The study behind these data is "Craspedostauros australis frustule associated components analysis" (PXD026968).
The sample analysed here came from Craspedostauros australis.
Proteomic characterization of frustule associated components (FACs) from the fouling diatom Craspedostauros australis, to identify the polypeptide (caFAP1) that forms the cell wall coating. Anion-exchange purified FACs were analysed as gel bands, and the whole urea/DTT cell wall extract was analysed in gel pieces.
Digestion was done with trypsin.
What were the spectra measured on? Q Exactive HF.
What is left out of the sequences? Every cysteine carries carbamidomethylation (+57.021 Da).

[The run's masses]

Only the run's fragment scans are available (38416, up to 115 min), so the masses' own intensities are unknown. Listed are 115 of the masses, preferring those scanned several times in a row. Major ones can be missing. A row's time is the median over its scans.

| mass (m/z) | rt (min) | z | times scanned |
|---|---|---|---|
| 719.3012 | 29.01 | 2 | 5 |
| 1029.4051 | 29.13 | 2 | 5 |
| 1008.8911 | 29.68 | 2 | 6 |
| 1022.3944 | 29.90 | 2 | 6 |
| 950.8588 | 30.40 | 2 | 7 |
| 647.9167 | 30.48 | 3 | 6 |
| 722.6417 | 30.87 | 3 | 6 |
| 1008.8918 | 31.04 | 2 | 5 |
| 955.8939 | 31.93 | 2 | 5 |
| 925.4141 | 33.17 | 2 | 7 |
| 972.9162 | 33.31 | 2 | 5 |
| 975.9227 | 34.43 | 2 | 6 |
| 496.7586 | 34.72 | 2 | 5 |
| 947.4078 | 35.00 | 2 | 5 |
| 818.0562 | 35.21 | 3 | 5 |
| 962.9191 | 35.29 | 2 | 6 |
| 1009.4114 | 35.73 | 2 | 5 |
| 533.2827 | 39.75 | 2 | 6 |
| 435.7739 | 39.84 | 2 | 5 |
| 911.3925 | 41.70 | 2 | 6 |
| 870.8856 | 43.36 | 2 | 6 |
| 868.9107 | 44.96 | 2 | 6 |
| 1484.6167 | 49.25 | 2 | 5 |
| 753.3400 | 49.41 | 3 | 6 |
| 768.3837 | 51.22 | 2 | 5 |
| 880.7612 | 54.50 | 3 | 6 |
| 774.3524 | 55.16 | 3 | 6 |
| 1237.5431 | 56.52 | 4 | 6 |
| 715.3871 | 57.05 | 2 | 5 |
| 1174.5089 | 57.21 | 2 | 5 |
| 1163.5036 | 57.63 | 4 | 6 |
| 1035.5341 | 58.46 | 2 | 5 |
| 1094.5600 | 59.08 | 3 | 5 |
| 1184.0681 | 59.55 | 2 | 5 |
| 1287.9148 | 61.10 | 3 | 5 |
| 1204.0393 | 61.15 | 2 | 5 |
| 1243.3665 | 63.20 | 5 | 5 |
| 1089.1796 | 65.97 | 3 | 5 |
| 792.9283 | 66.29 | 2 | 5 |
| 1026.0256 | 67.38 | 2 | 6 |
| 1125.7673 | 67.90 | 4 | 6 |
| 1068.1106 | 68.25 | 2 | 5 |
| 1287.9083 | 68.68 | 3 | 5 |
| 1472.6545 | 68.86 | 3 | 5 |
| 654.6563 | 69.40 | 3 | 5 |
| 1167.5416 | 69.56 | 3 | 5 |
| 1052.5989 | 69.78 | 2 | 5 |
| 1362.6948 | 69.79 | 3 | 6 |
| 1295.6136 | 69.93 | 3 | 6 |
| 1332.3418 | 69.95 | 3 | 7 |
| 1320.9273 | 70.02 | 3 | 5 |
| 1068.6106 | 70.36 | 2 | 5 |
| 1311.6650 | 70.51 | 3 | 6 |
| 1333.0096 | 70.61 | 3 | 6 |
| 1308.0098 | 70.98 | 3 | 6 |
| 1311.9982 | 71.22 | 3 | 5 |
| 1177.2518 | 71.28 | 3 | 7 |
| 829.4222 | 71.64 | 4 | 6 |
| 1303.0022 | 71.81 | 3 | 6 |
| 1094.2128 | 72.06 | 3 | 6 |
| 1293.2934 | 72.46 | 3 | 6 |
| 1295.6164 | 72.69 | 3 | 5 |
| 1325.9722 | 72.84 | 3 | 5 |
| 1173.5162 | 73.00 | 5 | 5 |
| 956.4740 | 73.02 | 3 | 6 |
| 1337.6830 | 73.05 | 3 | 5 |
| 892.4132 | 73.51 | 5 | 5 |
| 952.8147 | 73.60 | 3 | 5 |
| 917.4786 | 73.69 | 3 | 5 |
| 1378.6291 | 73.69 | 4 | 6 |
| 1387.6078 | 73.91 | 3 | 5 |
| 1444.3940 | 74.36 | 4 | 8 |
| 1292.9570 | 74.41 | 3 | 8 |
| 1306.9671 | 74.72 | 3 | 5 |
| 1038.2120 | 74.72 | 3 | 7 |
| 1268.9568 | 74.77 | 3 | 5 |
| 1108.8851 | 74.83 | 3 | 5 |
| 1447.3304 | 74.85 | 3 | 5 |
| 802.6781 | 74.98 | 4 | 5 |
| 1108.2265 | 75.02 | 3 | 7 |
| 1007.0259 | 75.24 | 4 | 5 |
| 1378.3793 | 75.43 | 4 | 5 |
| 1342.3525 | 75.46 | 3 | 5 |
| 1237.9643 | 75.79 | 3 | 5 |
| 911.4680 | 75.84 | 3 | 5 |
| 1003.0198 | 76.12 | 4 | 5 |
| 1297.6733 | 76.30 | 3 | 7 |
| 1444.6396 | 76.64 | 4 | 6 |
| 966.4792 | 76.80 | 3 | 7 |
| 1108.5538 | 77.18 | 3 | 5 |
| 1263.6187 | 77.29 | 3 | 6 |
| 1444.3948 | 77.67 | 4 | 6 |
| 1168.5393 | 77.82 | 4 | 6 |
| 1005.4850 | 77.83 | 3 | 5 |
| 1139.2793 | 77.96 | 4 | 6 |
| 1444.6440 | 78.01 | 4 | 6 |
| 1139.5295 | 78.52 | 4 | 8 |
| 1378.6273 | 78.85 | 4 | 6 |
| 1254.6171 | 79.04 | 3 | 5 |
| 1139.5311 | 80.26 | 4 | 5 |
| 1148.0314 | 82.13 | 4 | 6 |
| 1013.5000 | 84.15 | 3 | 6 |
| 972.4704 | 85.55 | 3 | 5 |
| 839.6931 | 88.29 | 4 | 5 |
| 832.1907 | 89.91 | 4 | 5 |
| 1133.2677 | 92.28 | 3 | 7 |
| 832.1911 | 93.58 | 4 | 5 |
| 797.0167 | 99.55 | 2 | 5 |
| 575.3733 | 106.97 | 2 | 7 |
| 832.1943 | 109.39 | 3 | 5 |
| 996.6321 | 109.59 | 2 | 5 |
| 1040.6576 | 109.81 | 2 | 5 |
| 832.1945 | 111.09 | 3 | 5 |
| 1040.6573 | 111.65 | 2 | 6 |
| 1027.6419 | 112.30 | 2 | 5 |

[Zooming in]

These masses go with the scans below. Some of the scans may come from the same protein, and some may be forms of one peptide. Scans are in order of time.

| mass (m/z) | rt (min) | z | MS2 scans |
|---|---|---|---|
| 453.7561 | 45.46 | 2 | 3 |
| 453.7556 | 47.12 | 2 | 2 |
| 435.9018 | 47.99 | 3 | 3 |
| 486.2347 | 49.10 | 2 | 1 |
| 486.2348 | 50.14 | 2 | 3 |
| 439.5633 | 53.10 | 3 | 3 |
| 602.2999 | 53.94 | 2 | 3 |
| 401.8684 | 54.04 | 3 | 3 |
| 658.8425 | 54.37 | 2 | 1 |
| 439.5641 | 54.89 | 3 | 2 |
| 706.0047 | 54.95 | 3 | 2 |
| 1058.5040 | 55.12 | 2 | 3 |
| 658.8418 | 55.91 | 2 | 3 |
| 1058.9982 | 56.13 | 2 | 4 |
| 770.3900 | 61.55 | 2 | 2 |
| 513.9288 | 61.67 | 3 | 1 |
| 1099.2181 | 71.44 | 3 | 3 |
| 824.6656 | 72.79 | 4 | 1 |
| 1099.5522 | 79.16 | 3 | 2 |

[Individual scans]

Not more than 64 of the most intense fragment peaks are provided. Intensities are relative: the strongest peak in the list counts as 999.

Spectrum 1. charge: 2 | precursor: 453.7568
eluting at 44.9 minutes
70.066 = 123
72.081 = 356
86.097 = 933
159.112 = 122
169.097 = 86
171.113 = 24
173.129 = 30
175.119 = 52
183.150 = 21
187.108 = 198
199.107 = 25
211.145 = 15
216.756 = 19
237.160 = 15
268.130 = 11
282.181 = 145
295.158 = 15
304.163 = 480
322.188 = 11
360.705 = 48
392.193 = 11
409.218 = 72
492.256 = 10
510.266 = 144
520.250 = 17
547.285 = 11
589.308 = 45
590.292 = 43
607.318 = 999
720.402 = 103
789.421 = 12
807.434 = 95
Putative peptide: VSLPTSFR
How sure: 0.99
Protein: VWFD domain-containing protein (CAUS1442_LOCUS2812, A0A7R9WQ56)
Fragment ions:
  70.07 imm P
  72.08 imm V
  86.10 imm L/I
  159.11 a2+
  169.10 b2-H2O+
  171.11 int PT-CO
  175.12 y1+
  183.15 int LP-CO
  187.11 b2+
  199.11 int PT
  211.15 int LP
  282.18 b3-H2O+
  295.16 y5-H2O++
  304.16 y5++
  322.19 y2+
  360.71 y6++
  392.19 y3-NH3+
  409.22 y3+
  492.26 y4-H2O+
  510.27 y4+
  589.31 y5-H2O+
  590.29 y5-NH3+
  607.32 y5+
  720.40 y6+
  789.42 y7-H2O+
  807.43 y7+

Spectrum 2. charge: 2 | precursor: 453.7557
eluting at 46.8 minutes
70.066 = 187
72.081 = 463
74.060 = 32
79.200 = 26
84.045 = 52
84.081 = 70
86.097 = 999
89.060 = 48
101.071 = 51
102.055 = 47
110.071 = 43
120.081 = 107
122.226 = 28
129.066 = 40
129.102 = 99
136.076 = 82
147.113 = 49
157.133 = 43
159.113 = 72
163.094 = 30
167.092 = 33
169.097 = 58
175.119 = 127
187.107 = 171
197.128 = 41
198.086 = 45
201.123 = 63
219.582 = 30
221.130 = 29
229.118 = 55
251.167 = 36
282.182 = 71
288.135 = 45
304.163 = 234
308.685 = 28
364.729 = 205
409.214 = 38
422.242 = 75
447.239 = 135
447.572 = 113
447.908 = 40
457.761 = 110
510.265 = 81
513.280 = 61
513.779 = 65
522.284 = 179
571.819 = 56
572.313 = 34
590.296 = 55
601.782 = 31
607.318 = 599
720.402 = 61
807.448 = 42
Same precursor as scan 1, but 2 min later. The peaks in common include that scan's b2+, y1+, y3+, y4+, y5+, y5++ and y6+.
Putative peptide: VSLPTSFR
How sure: 0.99
Protein: VWFD domain-containing protein (CAUS1442_LOCUS2812, A0A7R9WQ56)
Fragment ions:
  70.07 imm P
  72.08 imm V
  74.06 imm T
  86.10 imm L/I
  120.08 imm F
  159.11 a2+
  169.10 b2-H2O+
  175.12 y1+
  187.11 b2+
  201.12 int SL
  282.18 b3-H2O+
  304.16 y5++
  409.21 y3+
  510.27 y4+
  590.30 y5-NH3+
  607.32 y5+
  720.40 y6+

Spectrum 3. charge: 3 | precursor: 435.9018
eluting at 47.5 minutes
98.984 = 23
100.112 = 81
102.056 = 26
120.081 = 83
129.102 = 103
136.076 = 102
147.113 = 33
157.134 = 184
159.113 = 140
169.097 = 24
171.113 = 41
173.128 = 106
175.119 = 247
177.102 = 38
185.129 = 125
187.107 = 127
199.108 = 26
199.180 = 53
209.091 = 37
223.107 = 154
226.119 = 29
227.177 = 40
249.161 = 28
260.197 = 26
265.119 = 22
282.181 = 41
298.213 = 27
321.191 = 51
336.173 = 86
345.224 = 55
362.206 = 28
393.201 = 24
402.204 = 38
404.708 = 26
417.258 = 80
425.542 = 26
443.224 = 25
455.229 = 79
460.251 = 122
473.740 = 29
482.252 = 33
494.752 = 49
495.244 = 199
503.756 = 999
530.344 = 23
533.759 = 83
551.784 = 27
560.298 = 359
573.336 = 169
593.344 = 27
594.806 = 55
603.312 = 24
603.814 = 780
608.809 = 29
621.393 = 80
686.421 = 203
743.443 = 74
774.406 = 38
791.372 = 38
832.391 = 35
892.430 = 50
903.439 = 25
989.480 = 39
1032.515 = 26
Compared with scan 1, the neutral mass is about 399.18 Da heavier. Recurring here: scan 1's b2+ and y1+. Shifted by that mass, divided by the ion's charge: that scan's y5++ to 503.76 (y8++ here), y6++ to 560.30 (y9++ here).
Putative peptide: VSLPTSFRNER
How sure: 0.99
Protein: VWFD domain-containing protein (CAUS1442_LOCUS2812, A0A7R9WQ56)
Fragment ions:
  102.06 imm E
  120.08 imm F
  159.11 a2+
  169.10 b2-H2O+
  171.11 int PT-CO
  175.12 y1+
  187.11 b2+
  199.11 int PT
  282.18 b3-H2O+
  336.17 y8+++
  404.71 y6++
  455.23 y7++
  494.75 y8-H2O++
  495.24 y8-NH3++
  503.76 y8++
  551.78 y9-NH3++
  560.30 y9++
  594.81 y10-H2O++
  603.81 y10++
  791.37 y6-NH3+
  892.43 y7-NH3+
  989.48 y8-NH3+

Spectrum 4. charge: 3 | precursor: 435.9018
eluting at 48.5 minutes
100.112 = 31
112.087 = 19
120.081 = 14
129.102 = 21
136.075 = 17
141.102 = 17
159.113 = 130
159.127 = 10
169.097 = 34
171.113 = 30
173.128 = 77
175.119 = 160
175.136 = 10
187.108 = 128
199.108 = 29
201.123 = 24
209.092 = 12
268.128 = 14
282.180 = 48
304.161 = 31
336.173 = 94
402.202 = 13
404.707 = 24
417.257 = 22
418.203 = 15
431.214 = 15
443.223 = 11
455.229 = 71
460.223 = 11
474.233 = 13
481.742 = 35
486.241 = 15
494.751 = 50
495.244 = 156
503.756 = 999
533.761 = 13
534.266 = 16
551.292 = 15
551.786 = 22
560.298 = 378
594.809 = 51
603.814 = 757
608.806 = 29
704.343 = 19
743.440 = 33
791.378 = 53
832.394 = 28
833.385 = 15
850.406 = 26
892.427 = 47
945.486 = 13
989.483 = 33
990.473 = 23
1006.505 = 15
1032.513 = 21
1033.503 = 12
Same precursor as scan 3. Recurring here: scan 3's b2+, y1+, y6++, y7++, y8++, y8+++, y9++ and y10++.
Putative peptide: VSLPTSFRNER
How sure: 0.99
Protein: VWFD domain-containing protein (CAUS1442_LOCUS2812, A0A7R9WQ56)
Fragment ions:
  112.09 imm R-NH3
  120.08 imm F
  159.11 a2+
  169.10 b2-H2O+
  171.11 int PT-CO
  173.13 int SL-CO
  175.12 y1+
  187.11 b2+
  199.11 int PT
  201.12 int SL
  282.18 b3-H2O+
  304.16 y2+
  336.17 y8+++
  404.71 y6++
  418.20 y3+
  455.23 y7++
  494.75 y8-H2O++
  495.24 y8-NH3++
  503.76 y8++
  551.29 y9-H2O++
  551.79 y9-NH3++
  560.30 y9++
  594.81 y10-H2O++
  603.81 y10++
  704.34 y5-NH3+
  791.38 y6-NH3+
  892.43 y7-NH3+
  989.48 y8-NH3+
  1006.51 y8+

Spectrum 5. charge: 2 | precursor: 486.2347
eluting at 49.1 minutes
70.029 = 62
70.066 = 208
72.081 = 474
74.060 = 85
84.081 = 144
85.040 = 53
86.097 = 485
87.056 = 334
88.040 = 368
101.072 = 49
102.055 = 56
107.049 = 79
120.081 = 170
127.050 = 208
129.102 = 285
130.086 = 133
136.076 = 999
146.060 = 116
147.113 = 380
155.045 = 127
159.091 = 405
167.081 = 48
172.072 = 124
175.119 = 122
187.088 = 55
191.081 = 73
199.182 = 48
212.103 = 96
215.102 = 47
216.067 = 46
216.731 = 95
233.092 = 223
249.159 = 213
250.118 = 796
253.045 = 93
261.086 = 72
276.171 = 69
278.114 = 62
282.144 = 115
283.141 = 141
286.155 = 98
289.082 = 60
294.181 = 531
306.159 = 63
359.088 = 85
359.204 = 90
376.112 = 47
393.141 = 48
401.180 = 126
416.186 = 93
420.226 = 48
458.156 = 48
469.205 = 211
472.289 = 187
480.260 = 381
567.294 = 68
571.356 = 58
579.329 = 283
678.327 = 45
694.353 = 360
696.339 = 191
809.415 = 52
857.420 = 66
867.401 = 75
Putative peptide: NYDVWFK
How sure: 0.99
Protein: VWFD domain-containing protein (CAUS1442_LOCUS2812, A0A7R9WQ56)
Fragment ions:
  72.08 imm V
  84.08 imm K-NH3
  87.06 a1+
  88.04 imm D
  120.08 imm F
  129.10 y1-H2O+
  130.09 y1-NH3+
  136.08 imm Y
  147.11 y1+
  159.09 imm W
  215.10 int DV
  250.12 a2+
  261.09 b2-NH3+
  276.17 y2-H2O+
  278.11 b2+
  286.16 int VW
  294.18 y2+
  376.11 b3-NH3+
  393.14 b3+
  401.18 int DVW
  480.26 y3+
  579.33 y4+
  694.35 y5+
  857.42 y6+

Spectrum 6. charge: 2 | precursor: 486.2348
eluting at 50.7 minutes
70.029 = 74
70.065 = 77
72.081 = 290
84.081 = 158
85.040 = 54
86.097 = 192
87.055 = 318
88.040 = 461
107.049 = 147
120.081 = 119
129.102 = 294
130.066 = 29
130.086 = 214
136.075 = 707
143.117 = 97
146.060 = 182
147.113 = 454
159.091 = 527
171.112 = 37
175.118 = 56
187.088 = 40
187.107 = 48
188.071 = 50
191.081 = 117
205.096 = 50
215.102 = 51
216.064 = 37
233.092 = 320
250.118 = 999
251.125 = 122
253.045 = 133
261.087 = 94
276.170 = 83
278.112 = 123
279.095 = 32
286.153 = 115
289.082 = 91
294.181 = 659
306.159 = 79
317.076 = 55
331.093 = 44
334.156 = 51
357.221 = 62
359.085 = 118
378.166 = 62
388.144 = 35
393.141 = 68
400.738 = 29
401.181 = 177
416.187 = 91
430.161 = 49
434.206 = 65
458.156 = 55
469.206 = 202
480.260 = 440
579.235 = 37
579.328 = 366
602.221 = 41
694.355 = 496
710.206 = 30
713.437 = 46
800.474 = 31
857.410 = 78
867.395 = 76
Same precursor as scan 5, but 2 min later. The peaks in common include that scan's b2+, b3+, y1+, y2+, y3+, y4+, y5+ and y6+.
Putative peptide: NYDVWFK
How sure: 0.99
Protein: VWFD domain-containing protein (CAUS1442_LOCUS2812, A0A7R9WQ56)
Fragment ions:
  72.08 imm V
  84.08 imm K-NH3
  87.06 a1+
  88.04 imm D
  120.08 imm F
  129.10 y1-H2O+
  130.09 y1-NH3+
  136.08 imm Y
  147.11 y1+
  159.09 imm W
  187.11 int DV-CO
  215.10 int DV
  250.12 a2+
  261.09 b2-NH3+
  276.17 y2-H2O+
  278.11 b2+
  279.10 int YD
  286.15 int VW
  294.18 y2+
  306.16 int WF-CO
  334.16 int WF
  378.17 int YDV
  393.14 b3+
  401.18 int DVW
  480.26 y3+
  579.33 y4+
  694.36 y5+
  857.41 y6+

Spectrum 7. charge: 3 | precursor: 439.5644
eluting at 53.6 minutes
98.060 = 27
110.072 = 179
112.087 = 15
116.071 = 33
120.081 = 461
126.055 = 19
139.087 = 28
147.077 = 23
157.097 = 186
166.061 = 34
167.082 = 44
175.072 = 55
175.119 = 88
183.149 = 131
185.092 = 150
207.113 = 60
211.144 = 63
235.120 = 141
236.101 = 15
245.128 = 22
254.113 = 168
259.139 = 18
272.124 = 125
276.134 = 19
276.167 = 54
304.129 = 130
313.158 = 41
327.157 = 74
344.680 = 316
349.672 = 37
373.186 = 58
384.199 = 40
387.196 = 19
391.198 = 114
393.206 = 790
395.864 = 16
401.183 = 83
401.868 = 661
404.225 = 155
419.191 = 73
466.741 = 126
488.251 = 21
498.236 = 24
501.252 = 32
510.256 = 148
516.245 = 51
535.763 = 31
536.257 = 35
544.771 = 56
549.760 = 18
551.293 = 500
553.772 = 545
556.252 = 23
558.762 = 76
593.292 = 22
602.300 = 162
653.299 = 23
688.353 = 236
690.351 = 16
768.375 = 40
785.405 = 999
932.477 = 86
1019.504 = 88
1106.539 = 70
Putative peptide: LPSSFPHFQTR
How sure: 0.99
Protein: VWFD domain-containing protein (CAUS1442_LOCUS2812, A0A7R9WQ56)
Fragment ions:
  110.07 imm H
  112.09 imm R-NH3
  120.08 imm F
  147.08 int SS-CO
  157.10 int PS-CO
  167.08 int PS-H2O
  175.07 int SS
  175.12 y1+
  183.15 a2+
  185.09 int PS
  211.14 b2+
  235.12 int PH
  245.13 int FP
  254.11 int PSS-H2O
  259.14 y2-NH3+
  272.12 int PSS
  276.13 int FQ
  276.17 y2+
  344.68 y5++
  384.20 y6-H2O++
  387.20 y3-NH3+
  393.21 y6++
  401.87 y10+++
  404.23 y3+
  419.19 int PSSF
  466.74 y7++
  501.25 y8-H2O++
  510.26 y8++
  516.25 int PSSFP
  544.77 y9-H2O++
  551.29 y4+
  553.77 y9++
  593.29 y10-H2O++
  602.30 y10++
  688.35 y5+
  768.38 y6-NH3+
  785.41 y6+
  932.48 y7+
  1019.50 y8+
  1106.54 y9+

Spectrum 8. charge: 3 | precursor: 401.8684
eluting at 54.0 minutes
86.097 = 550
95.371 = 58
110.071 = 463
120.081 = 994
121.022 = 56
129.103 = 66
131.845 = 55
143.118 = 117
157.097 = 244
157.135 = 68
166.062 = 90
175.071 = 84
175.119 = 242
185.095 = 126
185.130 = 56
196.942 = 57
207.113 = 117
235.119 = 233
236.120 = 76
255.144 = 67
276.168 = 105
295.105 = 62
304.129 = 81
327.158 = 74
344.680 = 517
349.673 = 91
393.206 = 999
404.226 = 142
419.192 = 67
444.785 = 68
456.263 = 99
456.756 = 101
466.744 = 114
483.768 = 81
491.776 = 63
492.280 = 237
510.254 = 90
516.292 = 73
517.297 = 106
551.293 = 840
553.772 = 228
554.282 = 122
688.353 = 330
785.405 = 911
Compared with scan 7, the neutral mass is about 113.09 Da lighter. Shared peaks include scan 7's y4+, y5+, y5++, y6+, y6++, y7++, y8++ and y9++.
Putative peptide: PSSFPHFQTR
How sure: 0.99
Protein: VWFD domain-containing protein (CAUS1442_LOCUS2812, A0A7R9WQ56)
Fragment ions:
  110.07 imm H
  120.08 imm F
  157.10 a2+
  175.07 int SS
  175.12 y1+
  185.10 b2+
  235.12 int PH
  236.12 int PH 13C
  276.17 y2+
  327.16 b6++
  344.68 y5++
  393.21 y6++
  404.23 y3+
  419.19 b4+
  466.74 y7++
  510.25 y8++
  551.29 y4+
  553.77 y9++
  688.35 y5+
  785.41 y6+

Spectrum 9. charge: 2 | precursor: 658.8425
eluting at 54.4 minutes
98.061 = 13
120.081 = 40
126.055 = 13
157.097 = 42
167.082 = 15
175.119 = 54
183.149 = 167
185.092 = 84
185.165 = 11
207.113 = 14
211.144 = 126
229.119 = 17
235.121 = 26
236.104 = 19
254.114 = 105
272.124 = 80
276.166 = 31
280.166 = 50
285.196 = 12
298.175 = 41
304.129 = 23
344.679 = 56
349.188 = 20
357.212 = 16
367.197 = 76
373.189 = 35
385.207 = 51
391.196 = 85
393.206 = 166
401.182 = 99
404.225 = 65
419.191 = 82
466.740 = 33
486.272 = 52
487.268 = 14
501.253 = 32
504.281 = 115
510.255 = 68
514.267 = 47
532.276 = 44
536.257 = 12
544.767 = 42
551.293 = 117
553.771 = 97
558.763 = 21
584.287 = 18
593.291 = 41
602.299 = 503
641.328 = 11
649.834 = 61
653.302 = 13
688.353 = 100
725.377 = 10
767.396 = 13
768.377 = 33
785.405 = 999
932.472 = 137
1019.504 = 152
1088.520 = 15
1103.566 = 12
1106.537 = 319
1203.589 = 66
Same neutral mass as scan 7, at another charge. Recurring here: that scan's y6++, y7+, y7++, y8+, y8++, y9+, y9++ and y10++.
Putative peptide: LPSSFPHFQTR
How sure: 0.99
Protein: VWFD domain-containing protein (CAUS1442_LOCUS2812, A0A7R9WQ56)
Fragment ions:
  120.08 imm F
  157.10 int PS-CO
  167.08 int PS-H2O
  175.12 y1+
  183.15 a2+
  185.09 int PS
  211.14 b2+
  235.12 int PH
  254.11 int PSS-H2O
  272.12 int PSS
  276.17 y2+
  280.17 b3-H2O+
  298.18 b3+
  344.68 y5++
  357.21 a4+
  367.20 b4-H2O+
  385.21 b4+
  393.21 y6++
  404.23 y3+
  419.19 int PSSF
  466.74 y7++
  501.25 y8-H2O++
  504.28 a5+
  510.26 y8++
  514.27 b5-H2O+
  532.28 b5+
  544.77 y9-H2O++
  551.29 y4+
  553.77 y9++
  593.29 y10-H2O++
  602.30 y10++
  649.83 precursor-H2O++
  653.30 int PSSFPH
  688.35 y5+
  767.40 y6-H2O+
  768.38 y6-NH3+
  785.41 y6+
  932.47 y7+
  1019.50 y8+
  1088.52 y9-H2O+
  1106.54 y9+
  1203.59 y10+

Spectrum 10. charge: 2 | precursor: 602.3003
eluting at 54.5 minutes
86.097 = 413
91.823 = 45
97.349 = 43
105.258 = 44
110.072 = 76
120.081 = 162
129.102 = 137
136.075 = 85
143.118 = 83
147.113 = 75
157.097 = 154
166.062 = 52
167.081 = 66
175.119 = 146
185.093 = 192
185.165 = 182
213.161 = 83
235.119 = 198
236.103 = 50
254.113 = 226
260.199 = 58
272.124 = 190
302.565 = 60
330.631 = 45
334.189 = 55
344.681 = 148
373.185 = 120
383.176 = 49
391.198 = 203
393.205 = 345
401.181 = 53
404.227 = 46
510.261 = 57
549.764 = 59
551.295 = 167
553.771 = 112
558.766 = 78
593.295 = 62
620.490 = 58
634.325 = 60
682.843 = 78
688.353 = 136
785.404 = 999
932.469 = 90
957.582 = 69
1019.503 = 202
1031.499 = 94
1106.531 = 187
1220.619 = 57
The same neutral mass as scan 8, in a different charge state and at about the same time. Recurring here: that scan's y3+, y4+, y5+, y5++, y6+, y6++, y8++ and y9++.
Putative peptide: PSSFPHFQTR
How sure: 0.99
Protein: VWFD domain-containing protein (CAUS1442_LOCUS2812, A0A7R9WQ56)
Fragment ions:
  110.07 imm H
  120.08 imm F
  157.10 a2+
  167.08 b2-H2O+
  175.12 y1+
  185.09 b2+
  235.12 int PH
  254.11 b3-H2O+
  272.12 b3+
  344.68 y5++
  393.21 y6++
  401.18 b4-H2O+
  404.23 y3+
  510.26 y8++
  551.30 y4+
  553.77 y9++
  593.30 precursor-H2O++
  688.35 y5+
  785.40 y6+
  932.47 y7+
  1019.50 y8+
  1106.53 y9+

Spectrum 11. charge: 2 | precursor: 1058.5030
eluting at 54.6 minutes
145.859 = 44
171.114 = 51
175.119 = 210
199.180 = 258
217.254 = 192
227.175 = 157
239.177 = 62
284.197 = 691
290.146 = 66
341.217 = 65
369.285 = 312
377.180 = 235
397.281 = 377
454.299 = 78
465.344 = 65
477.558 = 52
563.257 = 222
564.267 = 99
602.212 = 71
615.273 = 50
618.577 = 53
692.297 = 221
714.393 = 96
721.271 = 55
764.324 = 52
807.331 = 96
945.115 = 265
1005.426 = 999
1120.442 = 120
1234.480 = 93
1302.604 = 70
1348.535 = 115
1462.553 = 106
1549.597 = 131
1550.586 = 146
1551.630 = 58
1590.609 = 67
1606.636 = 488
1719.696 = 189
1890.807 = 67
Putative peptide: IIGLLGSNNNDPTDEWSDR
How sure: 0.99
Protein: VWFD domain-containing protein (CAUS1442_LOCUS2812, A0A7R9WQ56)
Fragment ions:
  171.11 int IG
  175.12 y1+
  199.18 a2+
  227.18 b2+
  284.20 b3+
  290.15 y2+
  341.22 int GLLG
  369.29 a4+
  377.18 y3+
  397.28 b4+
  563.26 y4+
  692.30 y5+
  807.33 y6+
  1005.43 y8+
  1120.44 y9+
  1234.48 y10+
  1348.54 y11+
  1549.60 y13+
  1606.64 y14+
  1719.70 y15+

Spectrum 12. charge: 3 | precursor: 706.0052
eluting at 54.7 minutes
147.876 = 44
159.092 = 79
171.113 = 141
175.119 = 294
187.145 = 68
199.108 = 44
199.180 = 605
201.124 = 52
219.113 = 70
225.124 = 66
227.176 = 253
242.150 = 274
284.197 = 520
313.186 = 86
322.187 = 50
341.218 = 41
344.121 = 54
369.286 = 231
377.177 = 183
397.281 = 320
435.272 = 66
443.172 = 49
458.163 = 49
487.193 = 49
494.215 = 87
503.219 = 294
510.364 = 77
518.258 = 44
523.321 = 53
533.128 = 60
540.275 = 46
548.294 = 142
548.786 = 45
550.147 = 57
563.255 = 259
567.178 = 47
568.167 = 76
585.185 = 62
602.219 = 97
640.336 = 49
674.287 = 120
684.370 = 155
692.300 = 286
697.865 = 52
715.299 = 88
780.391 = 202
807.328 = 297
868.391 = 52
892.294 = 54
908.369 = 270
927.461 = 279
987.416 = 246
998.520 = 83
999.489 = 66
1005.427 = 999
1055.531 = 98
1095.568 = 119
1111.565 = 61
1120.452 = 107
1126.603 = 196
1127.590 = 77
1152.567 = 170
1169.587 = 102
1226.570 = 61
The same neutral mass as scan 11, at another charge and at about the same time. The peaks in common include scan 11's b4+, y1+, y3+, y4+, y5+, y6+, y8+ and y9+.
Putative peptide: IIGLLGSNNNDPTDEWSDR
How sure: 0.99
Protein: VWFD domain-containing protein (CAUS1442_LOCUS2812, A0A7R9WQ56)
Fragment ions:
  159.09 imm W
  171.11 int IG
  175.12 y1+
  199.11 int PT
  199.18 a2+
  227.18 b2+
  284.20 b3+
  341.22 int GLLG
  344.12 int NND
  369.29 a4+
  377.18 y3+
  397.28 b4+
  458.16 int NNND
  494.22 y8-H2O++
  503.22 y8++
  510.36 b5+
  563.26 y4+
  674.29 y5-H2O+
  692.30 y5+
  807.33 y6+
  908.37 y7+
  987.42 y8-H2O+
  1005.43 y8+
  1111.57 b11+
  1120.45 y9+

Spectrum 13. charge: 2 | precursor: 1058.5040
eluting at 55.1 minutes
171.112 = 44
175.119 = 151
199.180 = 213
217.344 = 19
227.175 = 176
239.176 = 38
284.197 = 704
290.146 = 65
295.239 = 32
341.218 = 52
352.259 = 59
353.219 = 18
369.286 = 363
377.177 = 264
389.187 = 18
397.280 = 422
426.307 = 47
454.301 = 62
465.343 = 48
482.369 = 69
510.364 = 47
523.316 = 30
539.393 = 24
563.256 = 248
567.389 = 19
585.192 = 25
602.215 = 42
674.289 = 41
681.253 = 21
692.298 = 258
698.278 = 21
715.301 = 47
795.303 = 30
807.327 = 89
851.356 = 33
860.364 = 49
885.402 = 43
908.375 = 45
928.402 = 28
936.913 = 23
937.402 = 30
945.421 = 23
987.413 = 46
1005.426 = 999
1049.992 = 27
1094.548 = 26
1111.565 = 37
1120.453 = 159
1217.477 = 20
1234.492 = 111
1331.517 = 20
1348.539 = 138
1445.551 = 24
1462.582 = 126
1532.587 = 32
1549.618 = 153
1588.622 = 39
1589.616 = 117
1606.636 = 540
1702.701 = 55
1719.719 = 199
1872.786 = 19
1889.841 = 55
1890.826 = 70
The same neutral mass as scan 12, at another charge and at about the same time. Shared peaks include scan 12's y1+, y3+, y4+, y5+, y6+, y7+, y8+ and y9+.
Putative peptide: IIGLLGSNNNDPTDEWSDR
How sure: 0.99
Protein: VWFD domain-containing protein (CAUS1442_LOCUS2812, A0A7R9WQ56)
Fragment ions:
  171.11 int IG
  175.12 y1+
  199.18 a2+
  227.18 b2+
  284.20 b3+
  290.15 y2+
  341.22 int GLLG
  369.29 a4+
  377.18 y3+
  397.28 b4+
  482.37 a5+
  510.36 b5+
  539.39 a6+
  563.26 y4+
  567.39 b6+
  674.29 y5-H2O+
  692.30 y5+
  795.30 y14-NH3++
  807.33 y6+
  851.36 y15-H2O++
  860.36 y15++
  908.38 y7+
  945.42 y17++
  987.41 y8-H2O+
  1005.43 y8+
  1049.99 precursor-NH3++
  1094.55 b11-NH3+
  1111.57 b11+
  1120.45 y9+
  1217.48 y10-NH3+
  1234.49 y10+
  1331.52 y11-NH3+
  1348.54 y11+
  1445.55 y12-NH3+
  1462.58 y12+
  1532.59 y13-NH3+
  1549.62 y13+
  1588.62 y14-H2O+
  1589.62 y14-NH3+
  1606.64 y14+
  1702.70 y15-NH3+
  1719.72 y15+
  1872.79 y17-NH3+

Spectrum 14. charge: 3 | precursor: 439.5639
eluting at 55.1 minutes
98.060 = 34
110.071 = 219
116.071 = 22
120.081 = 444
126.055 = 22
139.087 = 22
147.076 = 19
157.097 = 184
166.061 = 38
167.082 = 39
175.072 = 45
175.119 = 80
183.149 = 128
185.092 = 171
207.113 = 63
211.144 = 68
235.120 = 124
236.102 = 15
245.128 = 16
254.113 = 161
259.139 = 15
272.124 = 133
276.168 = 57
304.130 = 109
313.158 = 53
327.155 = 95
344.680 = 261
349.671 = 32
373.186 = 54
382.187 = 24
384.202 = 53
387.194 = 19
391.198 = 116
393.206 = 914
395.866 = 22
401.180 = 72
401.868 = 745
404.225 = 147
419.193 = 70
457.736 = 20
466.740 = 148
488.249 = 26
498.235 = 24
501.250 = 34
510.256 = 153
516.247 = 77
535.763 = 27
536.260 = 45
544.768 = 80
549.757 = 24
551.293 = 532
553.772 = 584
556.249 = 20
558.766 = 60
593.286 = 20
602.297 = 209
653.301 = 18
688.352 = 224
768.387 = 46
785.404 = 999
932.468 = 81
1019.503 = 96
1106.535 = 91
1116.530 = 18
The same neutral mass as scan 9, at another charge. Recurring here: that scan's y6++, y7+, y7++, y8+, y8++, y9+, y9++ and y10++.
Putative peptide: LPSSFPHFQTR
How sure: 0.99
Protein: VWFD domain-containing protein (CAUS1442_LOCUS2812, A0A7R9WQ56)
Fragment ions:
  110.07 imm H
  120.08 imm F
  147.08 int SS-CO
  157.10 int PS-CO
  167.08 int PS-H2O
  175.07 int SS
  175.12 y1+
  183.15 a2+
  185.09 int PS
  211.14 b2+
  235.12 int PH
  245.13 int FP
  254.11 int PSS-H2O
  259.14 y2-NH3+
  272.12 int PSS
  276.17 y2+
  344.68 y5++
  382.19 int FPH
  384.20 y6-H2O++
  387.19 y3-NH3+
  393.21 y6++
  401.87 y10+++
  404.23 y3+
  419.19 int PSSF
  457.74 y7-H2O++
  466.74 y7++
  501.25 y8-H2O++
  510.26 y8++
  516.25 int PSSFP
  544.77 y9-H2O++
  551.29 y4+
  553.77 y9++
  602.30 y10++
  653.30 int PSSFPH
  688.35 y5+
  785.40 y6+
  932.47 y7+
  1019.50 y8+
  1106.54 y9+

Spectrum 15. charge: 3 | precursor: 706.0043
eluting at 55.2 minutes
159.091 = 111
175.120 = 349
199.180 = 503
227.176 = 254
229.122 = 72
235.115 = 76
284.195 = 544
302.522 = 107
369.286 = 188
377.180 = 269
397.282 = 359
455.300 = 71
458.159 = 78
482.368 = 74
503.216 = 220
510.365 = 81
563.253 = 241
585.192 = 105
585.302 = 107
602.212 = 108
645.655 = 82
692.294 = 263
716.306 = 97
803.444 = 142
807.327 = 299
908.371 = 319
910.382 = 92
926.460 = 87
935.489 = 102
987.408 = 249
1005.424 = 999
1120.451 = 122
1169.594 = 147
The same neutral mass as scan 11, in a different charge state. Recurring here: scan 11's b4+, y1+, y3+, y4+, y5+, y6+, y8+ and y9+.
Putative peptide: IIGLLGSNNNDPTDEWSDR
How sure: 0.99
Protein: VWFD domain-containing protein (CAUS1442_LOCUS2812, A0A7R9WQ56)
Fragment ions:
  159.09 imm W
  175.12 y1+
  199.18 a2+
  227.18 b2+
  284.20 b3+
  369.29 a4+
  377.18 y3+
  397.28 b4+
  458.16 int NNND
  482.37 a5+
  503.22 y8++
  510.37 b5+
  563.25 y4+
  692.29 y5+
  807.33 y6+
  908.37 y7+
  987.41 y8-H2O+
  1005.42 y8+
  1120.45 y9+

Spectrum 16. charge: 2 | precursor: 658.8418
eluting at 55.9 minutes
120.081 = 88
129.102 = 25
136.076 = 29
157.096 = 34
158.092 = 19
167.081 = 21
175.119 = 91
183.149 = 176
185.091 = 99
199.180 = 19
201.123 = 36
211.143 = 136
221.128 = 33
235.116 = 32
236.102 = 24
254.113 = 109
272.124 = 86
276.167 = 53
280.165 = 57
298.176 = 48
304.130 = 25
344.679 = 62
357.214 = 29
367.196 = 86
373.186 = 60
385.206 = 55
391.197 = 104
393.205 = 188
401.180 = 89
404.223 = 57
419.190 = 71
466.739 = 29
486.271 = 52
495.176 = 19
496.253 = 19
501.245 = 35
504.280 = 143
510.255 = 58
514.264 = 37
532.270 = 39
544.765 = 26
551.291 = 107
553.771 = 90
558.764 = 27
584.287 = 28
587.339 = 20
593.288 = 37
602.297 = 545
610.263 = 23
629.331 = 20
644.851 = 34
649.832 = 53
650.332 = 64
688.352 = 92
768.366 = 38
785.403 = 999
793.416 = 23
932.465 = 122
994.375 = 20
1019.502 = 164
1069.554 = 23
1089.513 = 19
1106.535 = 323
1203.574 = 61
The same neutral mass as scan 14, in a different charge state. Shared peaks include that scan's y6++, y7+, y7++, y8+, y8++, y9+, y9++ and y10++.
Putative peptide: LPSSFPHFQTR
How sure: 0.99
Protein: VWFD domain-containing protein (CAUS1442_LOCUS2812, A0A7R9WQ56)
Fragment ions:
  120.08 imm F
  157.10 int PS-CO
  158.09 y1-NH3+
  167.08 int PS-H2O
  175.12 y1+
  183.15 a2+
  185.09 int PS
  211.14 b2+
  254.11 int PSS-H2O
  272.12 int PSS
  276.17 y2+
  280.17 b3-H2O+
  298.18 b3+
  344.68 y5++
  357.21 a4+
  367.20 b4-H2O+
  385.21 b4+
  393.21 y6++
  404.22 y3+
  419.19 int PSSF
  466.74 y7++
  501.25 y8-H2O++
  504.28 a5+
  510.26 y8++
  514.26 b5-H2O+
  532.27 b5+
  544.77 y9-H2O++
  551.29 y4+
  553.77 y9++
  593.29 y10-H2O++
  602.30 y10++
  629.33 b6+
  649.83 precursor-H2O++
  650.33 precursor-NH3++
  688.35 y5+
  785.40 y6+
  932.47 y7+
  1019.50 y8+
  1089.51 y9-NH3+
  1106.54 y9+

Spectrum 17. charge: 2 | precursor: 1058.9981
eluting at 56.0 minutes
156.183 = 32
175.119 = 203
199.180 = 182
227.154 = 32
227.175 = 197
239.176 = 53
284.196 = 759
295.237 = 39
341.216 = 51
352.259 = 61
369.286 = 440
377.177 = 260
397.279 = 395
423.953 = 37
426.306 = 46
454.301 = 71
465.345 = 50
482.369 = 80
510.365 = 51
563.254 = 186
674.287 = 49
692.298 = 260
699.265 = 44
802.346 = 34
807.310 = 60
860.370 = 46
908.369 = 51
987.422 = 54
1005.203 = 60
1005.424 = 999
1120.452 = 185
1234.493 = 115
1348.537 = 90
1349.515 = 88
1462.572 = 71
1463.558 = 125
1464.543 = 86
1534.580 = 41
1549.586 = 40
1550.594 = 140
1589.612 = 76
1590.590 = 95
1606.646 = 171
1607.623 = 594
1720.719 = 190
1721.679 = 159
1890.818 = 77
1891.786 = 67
Relative to scan 12, the neutral mass is about 0.99 Da heavier. Recurring here: scan 12's b5+, y1+, y3+, y4+, y5+, y7+, y8+ and y9+.
Putative peptide: IIGLLGSN[Deamidated]NNDPTDEWSDR
How sure: 0.65
Other possibilities: IIGLLGSNN[Deamidated]NDPTDEWSDR - 0.30
Localization is not certain.
Protein: VWFD domain-containing protein (CAUS1442_LOCUS2812, A0A7R9WQ56)
Fragment ions, assuming the first:
  175.12 y1+
  199.18 a2+
  227.18 b2+
  284.20 b3+
  341.22 int GLLG
  369.29 a4+
  377.18 y3+
  397.28 b4+
  482.37 a5+
  510.37 b5+
  563.25 y4+
  674.29 y5-H2O+
  692.30 y5+
  908.37 y7+
  987.42 y8-H2O+
  1005.42 y8+
  1120.45 y9+
  1234.49 y10+
  1348.54 y11+
  1463.56 y12+
  1550.59 y13+
  1589.61 y14-H2O+
  1590.59 y14-NH3+
  1607.62 y14+
  1890.82 y17+

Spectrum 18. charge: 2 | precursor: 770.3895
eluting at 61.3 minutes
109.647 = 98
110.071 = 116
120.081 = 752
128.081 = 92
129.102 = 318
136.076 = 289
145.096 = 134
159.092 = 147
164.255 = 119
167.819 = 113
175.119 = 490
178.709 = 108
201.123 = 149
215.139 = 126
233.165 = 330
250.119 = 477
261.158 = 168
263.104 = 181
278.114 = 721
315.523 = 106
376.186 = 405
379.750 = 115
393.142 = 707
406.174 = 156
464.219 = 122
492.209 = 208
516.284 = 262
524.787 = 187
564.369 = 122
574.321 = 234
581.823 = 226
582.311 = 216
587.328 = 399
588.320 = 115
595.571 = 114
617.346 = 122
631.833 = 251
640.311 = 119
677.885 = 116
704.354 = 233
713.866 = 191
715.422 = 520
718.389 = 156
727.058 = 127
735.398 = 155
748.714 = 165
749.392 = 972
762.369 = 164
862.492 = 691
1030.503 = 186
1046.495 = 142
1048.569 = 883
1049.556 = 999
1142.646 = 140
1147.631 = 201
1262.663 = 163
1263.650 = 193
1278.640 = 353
Compared with scan 6, this peptide measures about 568.31 Da heavier. Shared peaks include that scan's b2+ and b3+. Shifted by that mass: scan 6's y1+ to 715.42 (y6+ here), y2+ to 862.49 (y7+ here), y3+ to 1048.57 (y8+ here), y4+ to 1147.63 (y9+ here), y5+ to 1262.66 (y10+ here).
Putative peptide: NYDVWFKANNLR
How sure: 0.99
Protein: VWFD domain-containing protein (CAUS1442_LOCUS2812, A0A7R9WQ56)
Fragment ions:
  120.08 imm F
  136.08 imm Y
  159.09 imm W
  175.12 y1+
  250.12 a2+
  278.11 b2+
  393.14 b3+
  492.21 b4+
  516.28 y4+
  524.79 y8++
  574.32 y9++
  587.33 y5+
  631.83 y10++
  704.35 y11-H2O++
  715.42 y6+
  862.49 y7+
  1048.57 y8+
  1147.63 y9+
  1262.66 y10+

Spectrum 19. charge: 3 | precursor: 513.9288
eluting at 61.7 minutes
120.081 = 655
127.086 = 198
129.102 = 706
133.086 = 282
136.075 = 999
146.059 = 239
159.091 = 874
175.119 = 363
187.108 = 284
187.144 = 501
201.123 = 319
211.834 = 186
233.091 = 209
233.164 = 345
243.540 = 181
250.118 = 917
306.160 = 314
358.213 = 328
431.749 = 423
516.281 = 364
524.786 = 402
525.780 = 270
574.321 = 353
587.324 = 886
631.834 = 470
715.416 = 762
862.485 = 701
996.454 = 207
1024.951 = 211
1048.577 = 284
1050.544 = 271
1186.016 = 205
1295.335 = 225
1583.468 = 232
The same neutral mass as scan 18, in a different charge state and at about the same time. Recurring here: that scan's y4+, y5+, y6+, y7+, y8+, y8++, y9++ and y10++.
Putative peptide: NYDVWFKANNLR
How sure: 0.99
Protein: VWFD domain-containing protein (CAUS1442_LOCUS2812, A0A7R9WQ56)
Fragment ions:
  120.08 imm F
  136.08 imm Y
  159.09 imm W
  175.12 y1+
  250.12 a2+
  358.21 y6++
  431.75 y7++
  516.28 y4+
  524.79 y8++
  574.32 y9++
  587.32 y5+
  631.83 y10++
  715.42 y6+
  862.49 y7+
  1048.58 y8+

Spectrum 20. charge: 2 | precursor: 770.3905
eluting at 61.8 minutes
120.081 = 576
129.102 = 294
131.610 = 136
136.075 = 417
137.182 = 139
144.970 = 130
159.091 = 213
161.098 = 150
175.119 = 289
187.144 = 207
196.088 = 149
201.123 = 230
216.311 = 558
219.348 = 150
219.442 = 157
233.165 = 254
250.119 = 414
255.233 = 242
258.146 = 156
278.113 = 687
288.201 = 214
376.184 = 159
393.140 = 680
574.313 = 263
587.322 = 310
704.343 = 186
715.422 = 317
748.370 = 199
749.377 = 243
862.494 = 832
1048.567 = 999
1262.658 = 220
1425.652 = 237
The same neutral mass as scan 19, in a different charge state and at about the same time. Recurring here: scan 19's y1+, y5+, y6+, y7+, y8+ and y9++.
Putative peptide: NYDVWFKANNLR
How sure: 0.99
Protein: VWFD domain-containing protein (CAUS1442_LOCUS2812, A0A7R9WQ56)
Fragment ions:
  120.08 imm F
  136.08 imm Y
  159.09 imm W
  175.12 y1+
  250.12 a2+
  278.11 b2+
  288.20 y2+
  393.14 b3+
  574.31 y9++
  587.32 y5+
  715.42 y6+
  862.49 y7+
  1048.57 y8+
  1262.66 y10+

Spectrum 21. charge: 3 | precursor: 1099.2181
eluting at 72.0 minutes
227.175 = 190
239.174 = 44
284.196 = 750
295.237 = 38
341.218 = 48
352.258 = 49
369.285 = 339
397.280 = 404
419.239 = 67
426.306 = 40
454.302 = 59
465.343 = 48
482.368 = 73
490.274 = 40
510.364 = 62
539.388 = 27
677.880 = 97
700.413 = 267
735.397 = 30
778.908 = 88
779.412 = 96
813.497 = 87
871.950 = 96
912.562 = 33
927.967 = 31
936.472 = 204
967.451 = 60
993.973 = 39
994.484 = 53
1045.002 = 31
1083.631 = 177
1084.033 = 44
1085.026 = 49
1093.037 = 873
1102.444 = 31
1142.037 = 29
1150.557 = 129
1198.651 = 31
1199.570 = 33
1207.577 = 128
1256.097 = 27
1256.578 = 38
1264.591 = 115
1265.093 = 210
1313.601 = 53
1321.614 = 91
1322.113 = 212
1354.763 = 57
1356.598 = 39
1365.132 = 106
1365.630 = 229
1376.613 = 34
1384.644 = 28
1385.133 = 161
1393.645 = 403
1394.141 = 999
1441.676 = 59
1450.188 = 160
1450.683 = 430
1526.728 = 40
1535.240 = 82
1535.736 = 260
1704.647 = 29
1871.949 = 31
Compared with scan 12, the neutral mass is about 1179.64 Da heavier. Shared peaks include scan 12's b2+, b3+, b4+ and b5+. Shifted by that mass, divided by the ion's charge: scan 12's y1+ to 1354.76 (y12+ here), y5+ to 1871.95 (y16+ here), y8++ to 1093.04 (y19++ here).
Putative peptide: IIGLLGSNNNDPTDEWSDRDGNVLPLAPFR
How sure: 0.99
Protein: VWFD domain-containing protein (CAUS1442_LOCUS2812, A0A7R9WQ56)
Fragment ions:
  227.18 b2+
  284.20 b3+
  341.22 int GLLG
  369.29 a4+
  397.28 b4+
  419.24 y3+
  482.37 a5+
  490.27 y4+
  510.36 b5+
  677.88 y12++
  700.41 y6+
  735.40 y13++
  778.91 y14++
  779.41 y14++ 13C
  813.50 y7+
  871.95 y15++
  912.56 y8+
  927.97 y16-NH3++
  936.47 y16++
  993.97 y17++
  1083.63 y10+
  1084.03 y19-H2O++
  1093.04 y19++
  1142.04 y20-NH3++
  1150.56 y20++
  1198.65 y11+
  1207.58 y21++
  1256.10 y22-NH3++
  1264.59 y22++
  1265.09 y22++ 13C
  1321.61 y23++
  1322.11 y23++ 13C
  1354.76 y12+
  1356.60 y24-NH3++
  1365.13 y24++
  1365.63 y24++ 13C
  1384.64 y25-H2O++
  1385.13 y25-NH3++
  1393.65 y25++
  1394.14 y25++ 13C
  1441.68 y26-NH3++
  1450.19 y26++
  1450.68 y26++ 13C
  1526.73 y28-NH3++
  1535.24 y28++
  1535.74 b15-H2O+
  1871.95 y16+

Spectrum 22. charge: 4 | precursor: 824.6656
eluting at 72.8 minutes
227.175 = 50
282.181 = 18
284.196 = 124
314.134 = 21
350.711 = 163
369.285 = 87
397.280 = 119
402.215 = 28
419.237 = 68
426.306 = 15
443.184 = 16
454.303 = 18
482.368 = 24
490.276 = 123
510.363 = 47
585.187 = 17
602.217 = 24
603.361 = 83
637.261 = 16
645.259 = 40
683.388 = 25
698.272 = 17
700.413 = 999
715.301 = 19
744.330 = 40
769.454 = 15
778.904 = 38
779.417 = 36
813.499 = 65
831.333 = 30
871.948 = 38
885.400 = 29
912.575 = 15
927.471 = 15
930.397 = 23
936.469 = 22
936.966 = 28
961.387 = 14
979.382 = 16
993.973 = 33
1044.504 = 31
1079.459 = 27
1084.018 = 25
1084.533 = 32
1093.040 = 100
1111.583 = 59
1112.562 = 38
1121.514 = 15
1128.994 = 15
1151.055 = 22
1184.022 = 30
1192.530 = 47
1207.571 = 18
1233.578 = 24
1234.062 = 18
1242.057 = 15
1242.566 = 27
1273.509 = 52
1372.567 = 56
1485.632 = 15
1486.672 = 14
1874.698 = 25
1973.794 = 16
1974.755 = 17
The same neutral mass as scan 21, at another charge. Recurring here: that scan's y7+, y8+, y14++, y15++, y16++, y17++, y19++ and y21++.
Putative peptide: IIGLLGSNNNDPTDEWSDRDGNVLPLAPFR
How sure: 0.99
Protein: VWFD domain-containing protein (CAUS1442_LOCUS2812, A0A7R9WQ56)
Fragment ions:
  227.18 b2+
  282.18 int PLA
  284.20 b3+
  314.13 int DPT
  350.71 y6++
  369.29 a4+
  397.28 b4+
  402.22 y3-NH3+
  419.24 y3+
  482.37 a5+
  490.28 y4+
  510.36 b5+
  603.36 y5+
  683.39 y6-NH3+
  700.41 y6+
  778.90 y14++
  813.50 y7+
  871.95 y15++
  912.58 y8+
  927.47 y16-H2O++
  936.47 y16++
  936.97 y16++ 13C
  993.97 y17++
  1044.50 y18++
  1084.02 y19-H2O++
  1084.53 y19-NH3++
  1093.04 y19++
  1111.58 b11+
  1184.02 b22-NH3++
  1192.53 b22++
  1207.57 y21++
  1233.58 b23-NH3++
  1242.06 b23++
  1242.57 b23++ 13C

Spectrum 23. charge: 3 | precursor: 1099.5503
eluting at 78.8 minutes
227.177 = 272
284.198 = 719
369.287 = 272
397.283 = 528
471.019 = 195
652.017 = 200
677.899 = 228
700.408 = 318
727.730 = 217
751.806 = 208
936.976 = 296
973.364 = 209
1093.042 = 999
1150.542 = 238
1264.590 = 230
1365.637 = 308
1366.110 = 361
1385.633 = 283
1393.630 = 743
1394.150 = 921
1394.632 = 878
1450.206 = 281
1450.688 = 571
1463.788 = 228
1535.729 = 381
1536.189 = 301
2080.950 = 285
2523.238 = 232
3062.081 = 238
Against scan 22, this peptide measures about 1.00 Da heavier. The peaks in common include that scan's b2+, b3+, b4+, y6+ and y19++.
Putative peptide: IIGLLGSN[Deamidated]NNDPTDEWSDRDGNVLPLAPFR
How sure: 0.70
Other possibilities: IIGLLGSNNN[Deamidated]DPTDEWSDRDGNVLPLAPFR - 0.10; IIGLLGSNN[Deamidated]NDPTDEWSDRDGNVLPLAPFR - 0.05
Localization is not certain.
Protein: VWFD domain-containing protein (CAUS1442_LOCUS2812, A0A7R9WQ56)
Fragment ions, assuming the first:
  227.18 b2+
  284.20 b3+
  369.29 a4+
  397.28 b4+
  700.41 y6+
  1093.04 y19++
  1150.54 y20++
  1264.59 y22++
  1365.64 y24++
  1385.63 y25-NH3++
  1394.15 y25++
  1450.69 y26++
  1535.73 y28++
  2080.95 b19-H2O+

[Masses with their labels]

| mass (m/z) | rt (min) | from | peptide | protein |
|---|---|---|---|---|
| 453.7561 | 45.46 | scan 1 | VSLPTSFR | VWFD domain-containing protein (A0A7R9WQ56) |
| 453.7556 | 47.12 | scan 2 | VSLPTSFR | VWFD domain-containing protein (A0A7R9WQ56) |
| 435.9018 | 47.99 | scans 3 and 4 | VSLPTSFRNER | VWFD domain-containing protein (A0A7R9WQ56) |
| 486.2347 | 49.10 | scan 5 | NYDVWFK | VWFD domain-containing protein (A0A7R9WQ56) |
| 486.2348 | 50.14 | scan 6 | NYDVWFK | VWFD domain-containing protein (A0A7R9WQ56) |
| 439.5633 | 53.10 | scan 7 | LPSSFPHFQTR | VWFD domain-containing protein (A0A7R9WQ56) |
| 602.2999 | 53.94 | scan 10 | PSSFPHFQTR | VWFD domain-containing protein (A0A7R9WQ56) |
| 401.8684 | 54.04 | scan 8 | PSSFPHFQTR | VWFD domain-containing protein (A0A7R9WQ56) |
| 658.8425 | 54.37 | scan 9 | LPSSFPHFQTR | VWFD domain-containing protein (A0A7R9WQ56) |
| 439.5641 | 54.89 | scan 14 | LPSSFPHFQTR | VWFD domain-containing protein (A0A7R9WQ56) |
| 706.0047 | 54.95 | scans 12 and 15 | IIGLLGSNNNDPTDEWSDR | VWFD domain-containing protein (A0A7R9WQ56) |
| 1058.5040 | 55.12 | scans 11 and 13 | IIGLLGSNNNDPTDEWSDR | VWFD domain-containing protein (A0A7R9WQ56) |
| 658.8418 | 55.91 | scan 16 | LPSSFPHFQTR | VWFD domain-containing protein (A0A7R9WQ56) |
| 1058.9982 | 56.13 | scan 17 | IIGLLGSN[Deamidated]NNDPTDEWSDR (site uncertain) | VWFD domain-containing protein (A0A7R9WQ56) |
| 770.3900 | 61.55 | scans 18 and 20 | NYDVWFKANNLR | VWFD domain-containing protein (A0A7R9WQ56) |
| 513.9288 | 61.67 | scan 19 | NYDVWFKANNLR | VWFD domain-containing protein (A0A7R9WQ56) |
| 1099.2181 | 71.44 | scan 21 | IIGLLGSNNNDPTDEWSDRDGNVLPLAPFR | VWFD domain-containing protein (A0A7R9WQ56) |
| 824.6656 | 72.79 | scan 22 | IIGLLGSNNNDPTDEWSDRDGNVLPLAPFR | VWFD domain-containing protein (A0A7R9WQ56) |
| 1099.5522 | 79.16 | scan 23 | IIGLLGSN[Deamidated]NNDPTDEWSDRDGNVLPLAPFR (site uncertain) | VWFD domain-containing protein (A0A7R9WQ56) |

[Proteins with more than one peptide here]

- Scans 1, 2, 3, 4, 5, 6, 7, 8, 9, 10, 11, 12, 13, 14, 15, 16, 17, 18, 19, 20, 21, 22 and 23: 8 peptides of VWFD domain-containing protein (CAUS1442_LOCUS2812, A0A7R9WQ56). These scans cover residues 876-887 and 894-945 of its 1328 residues.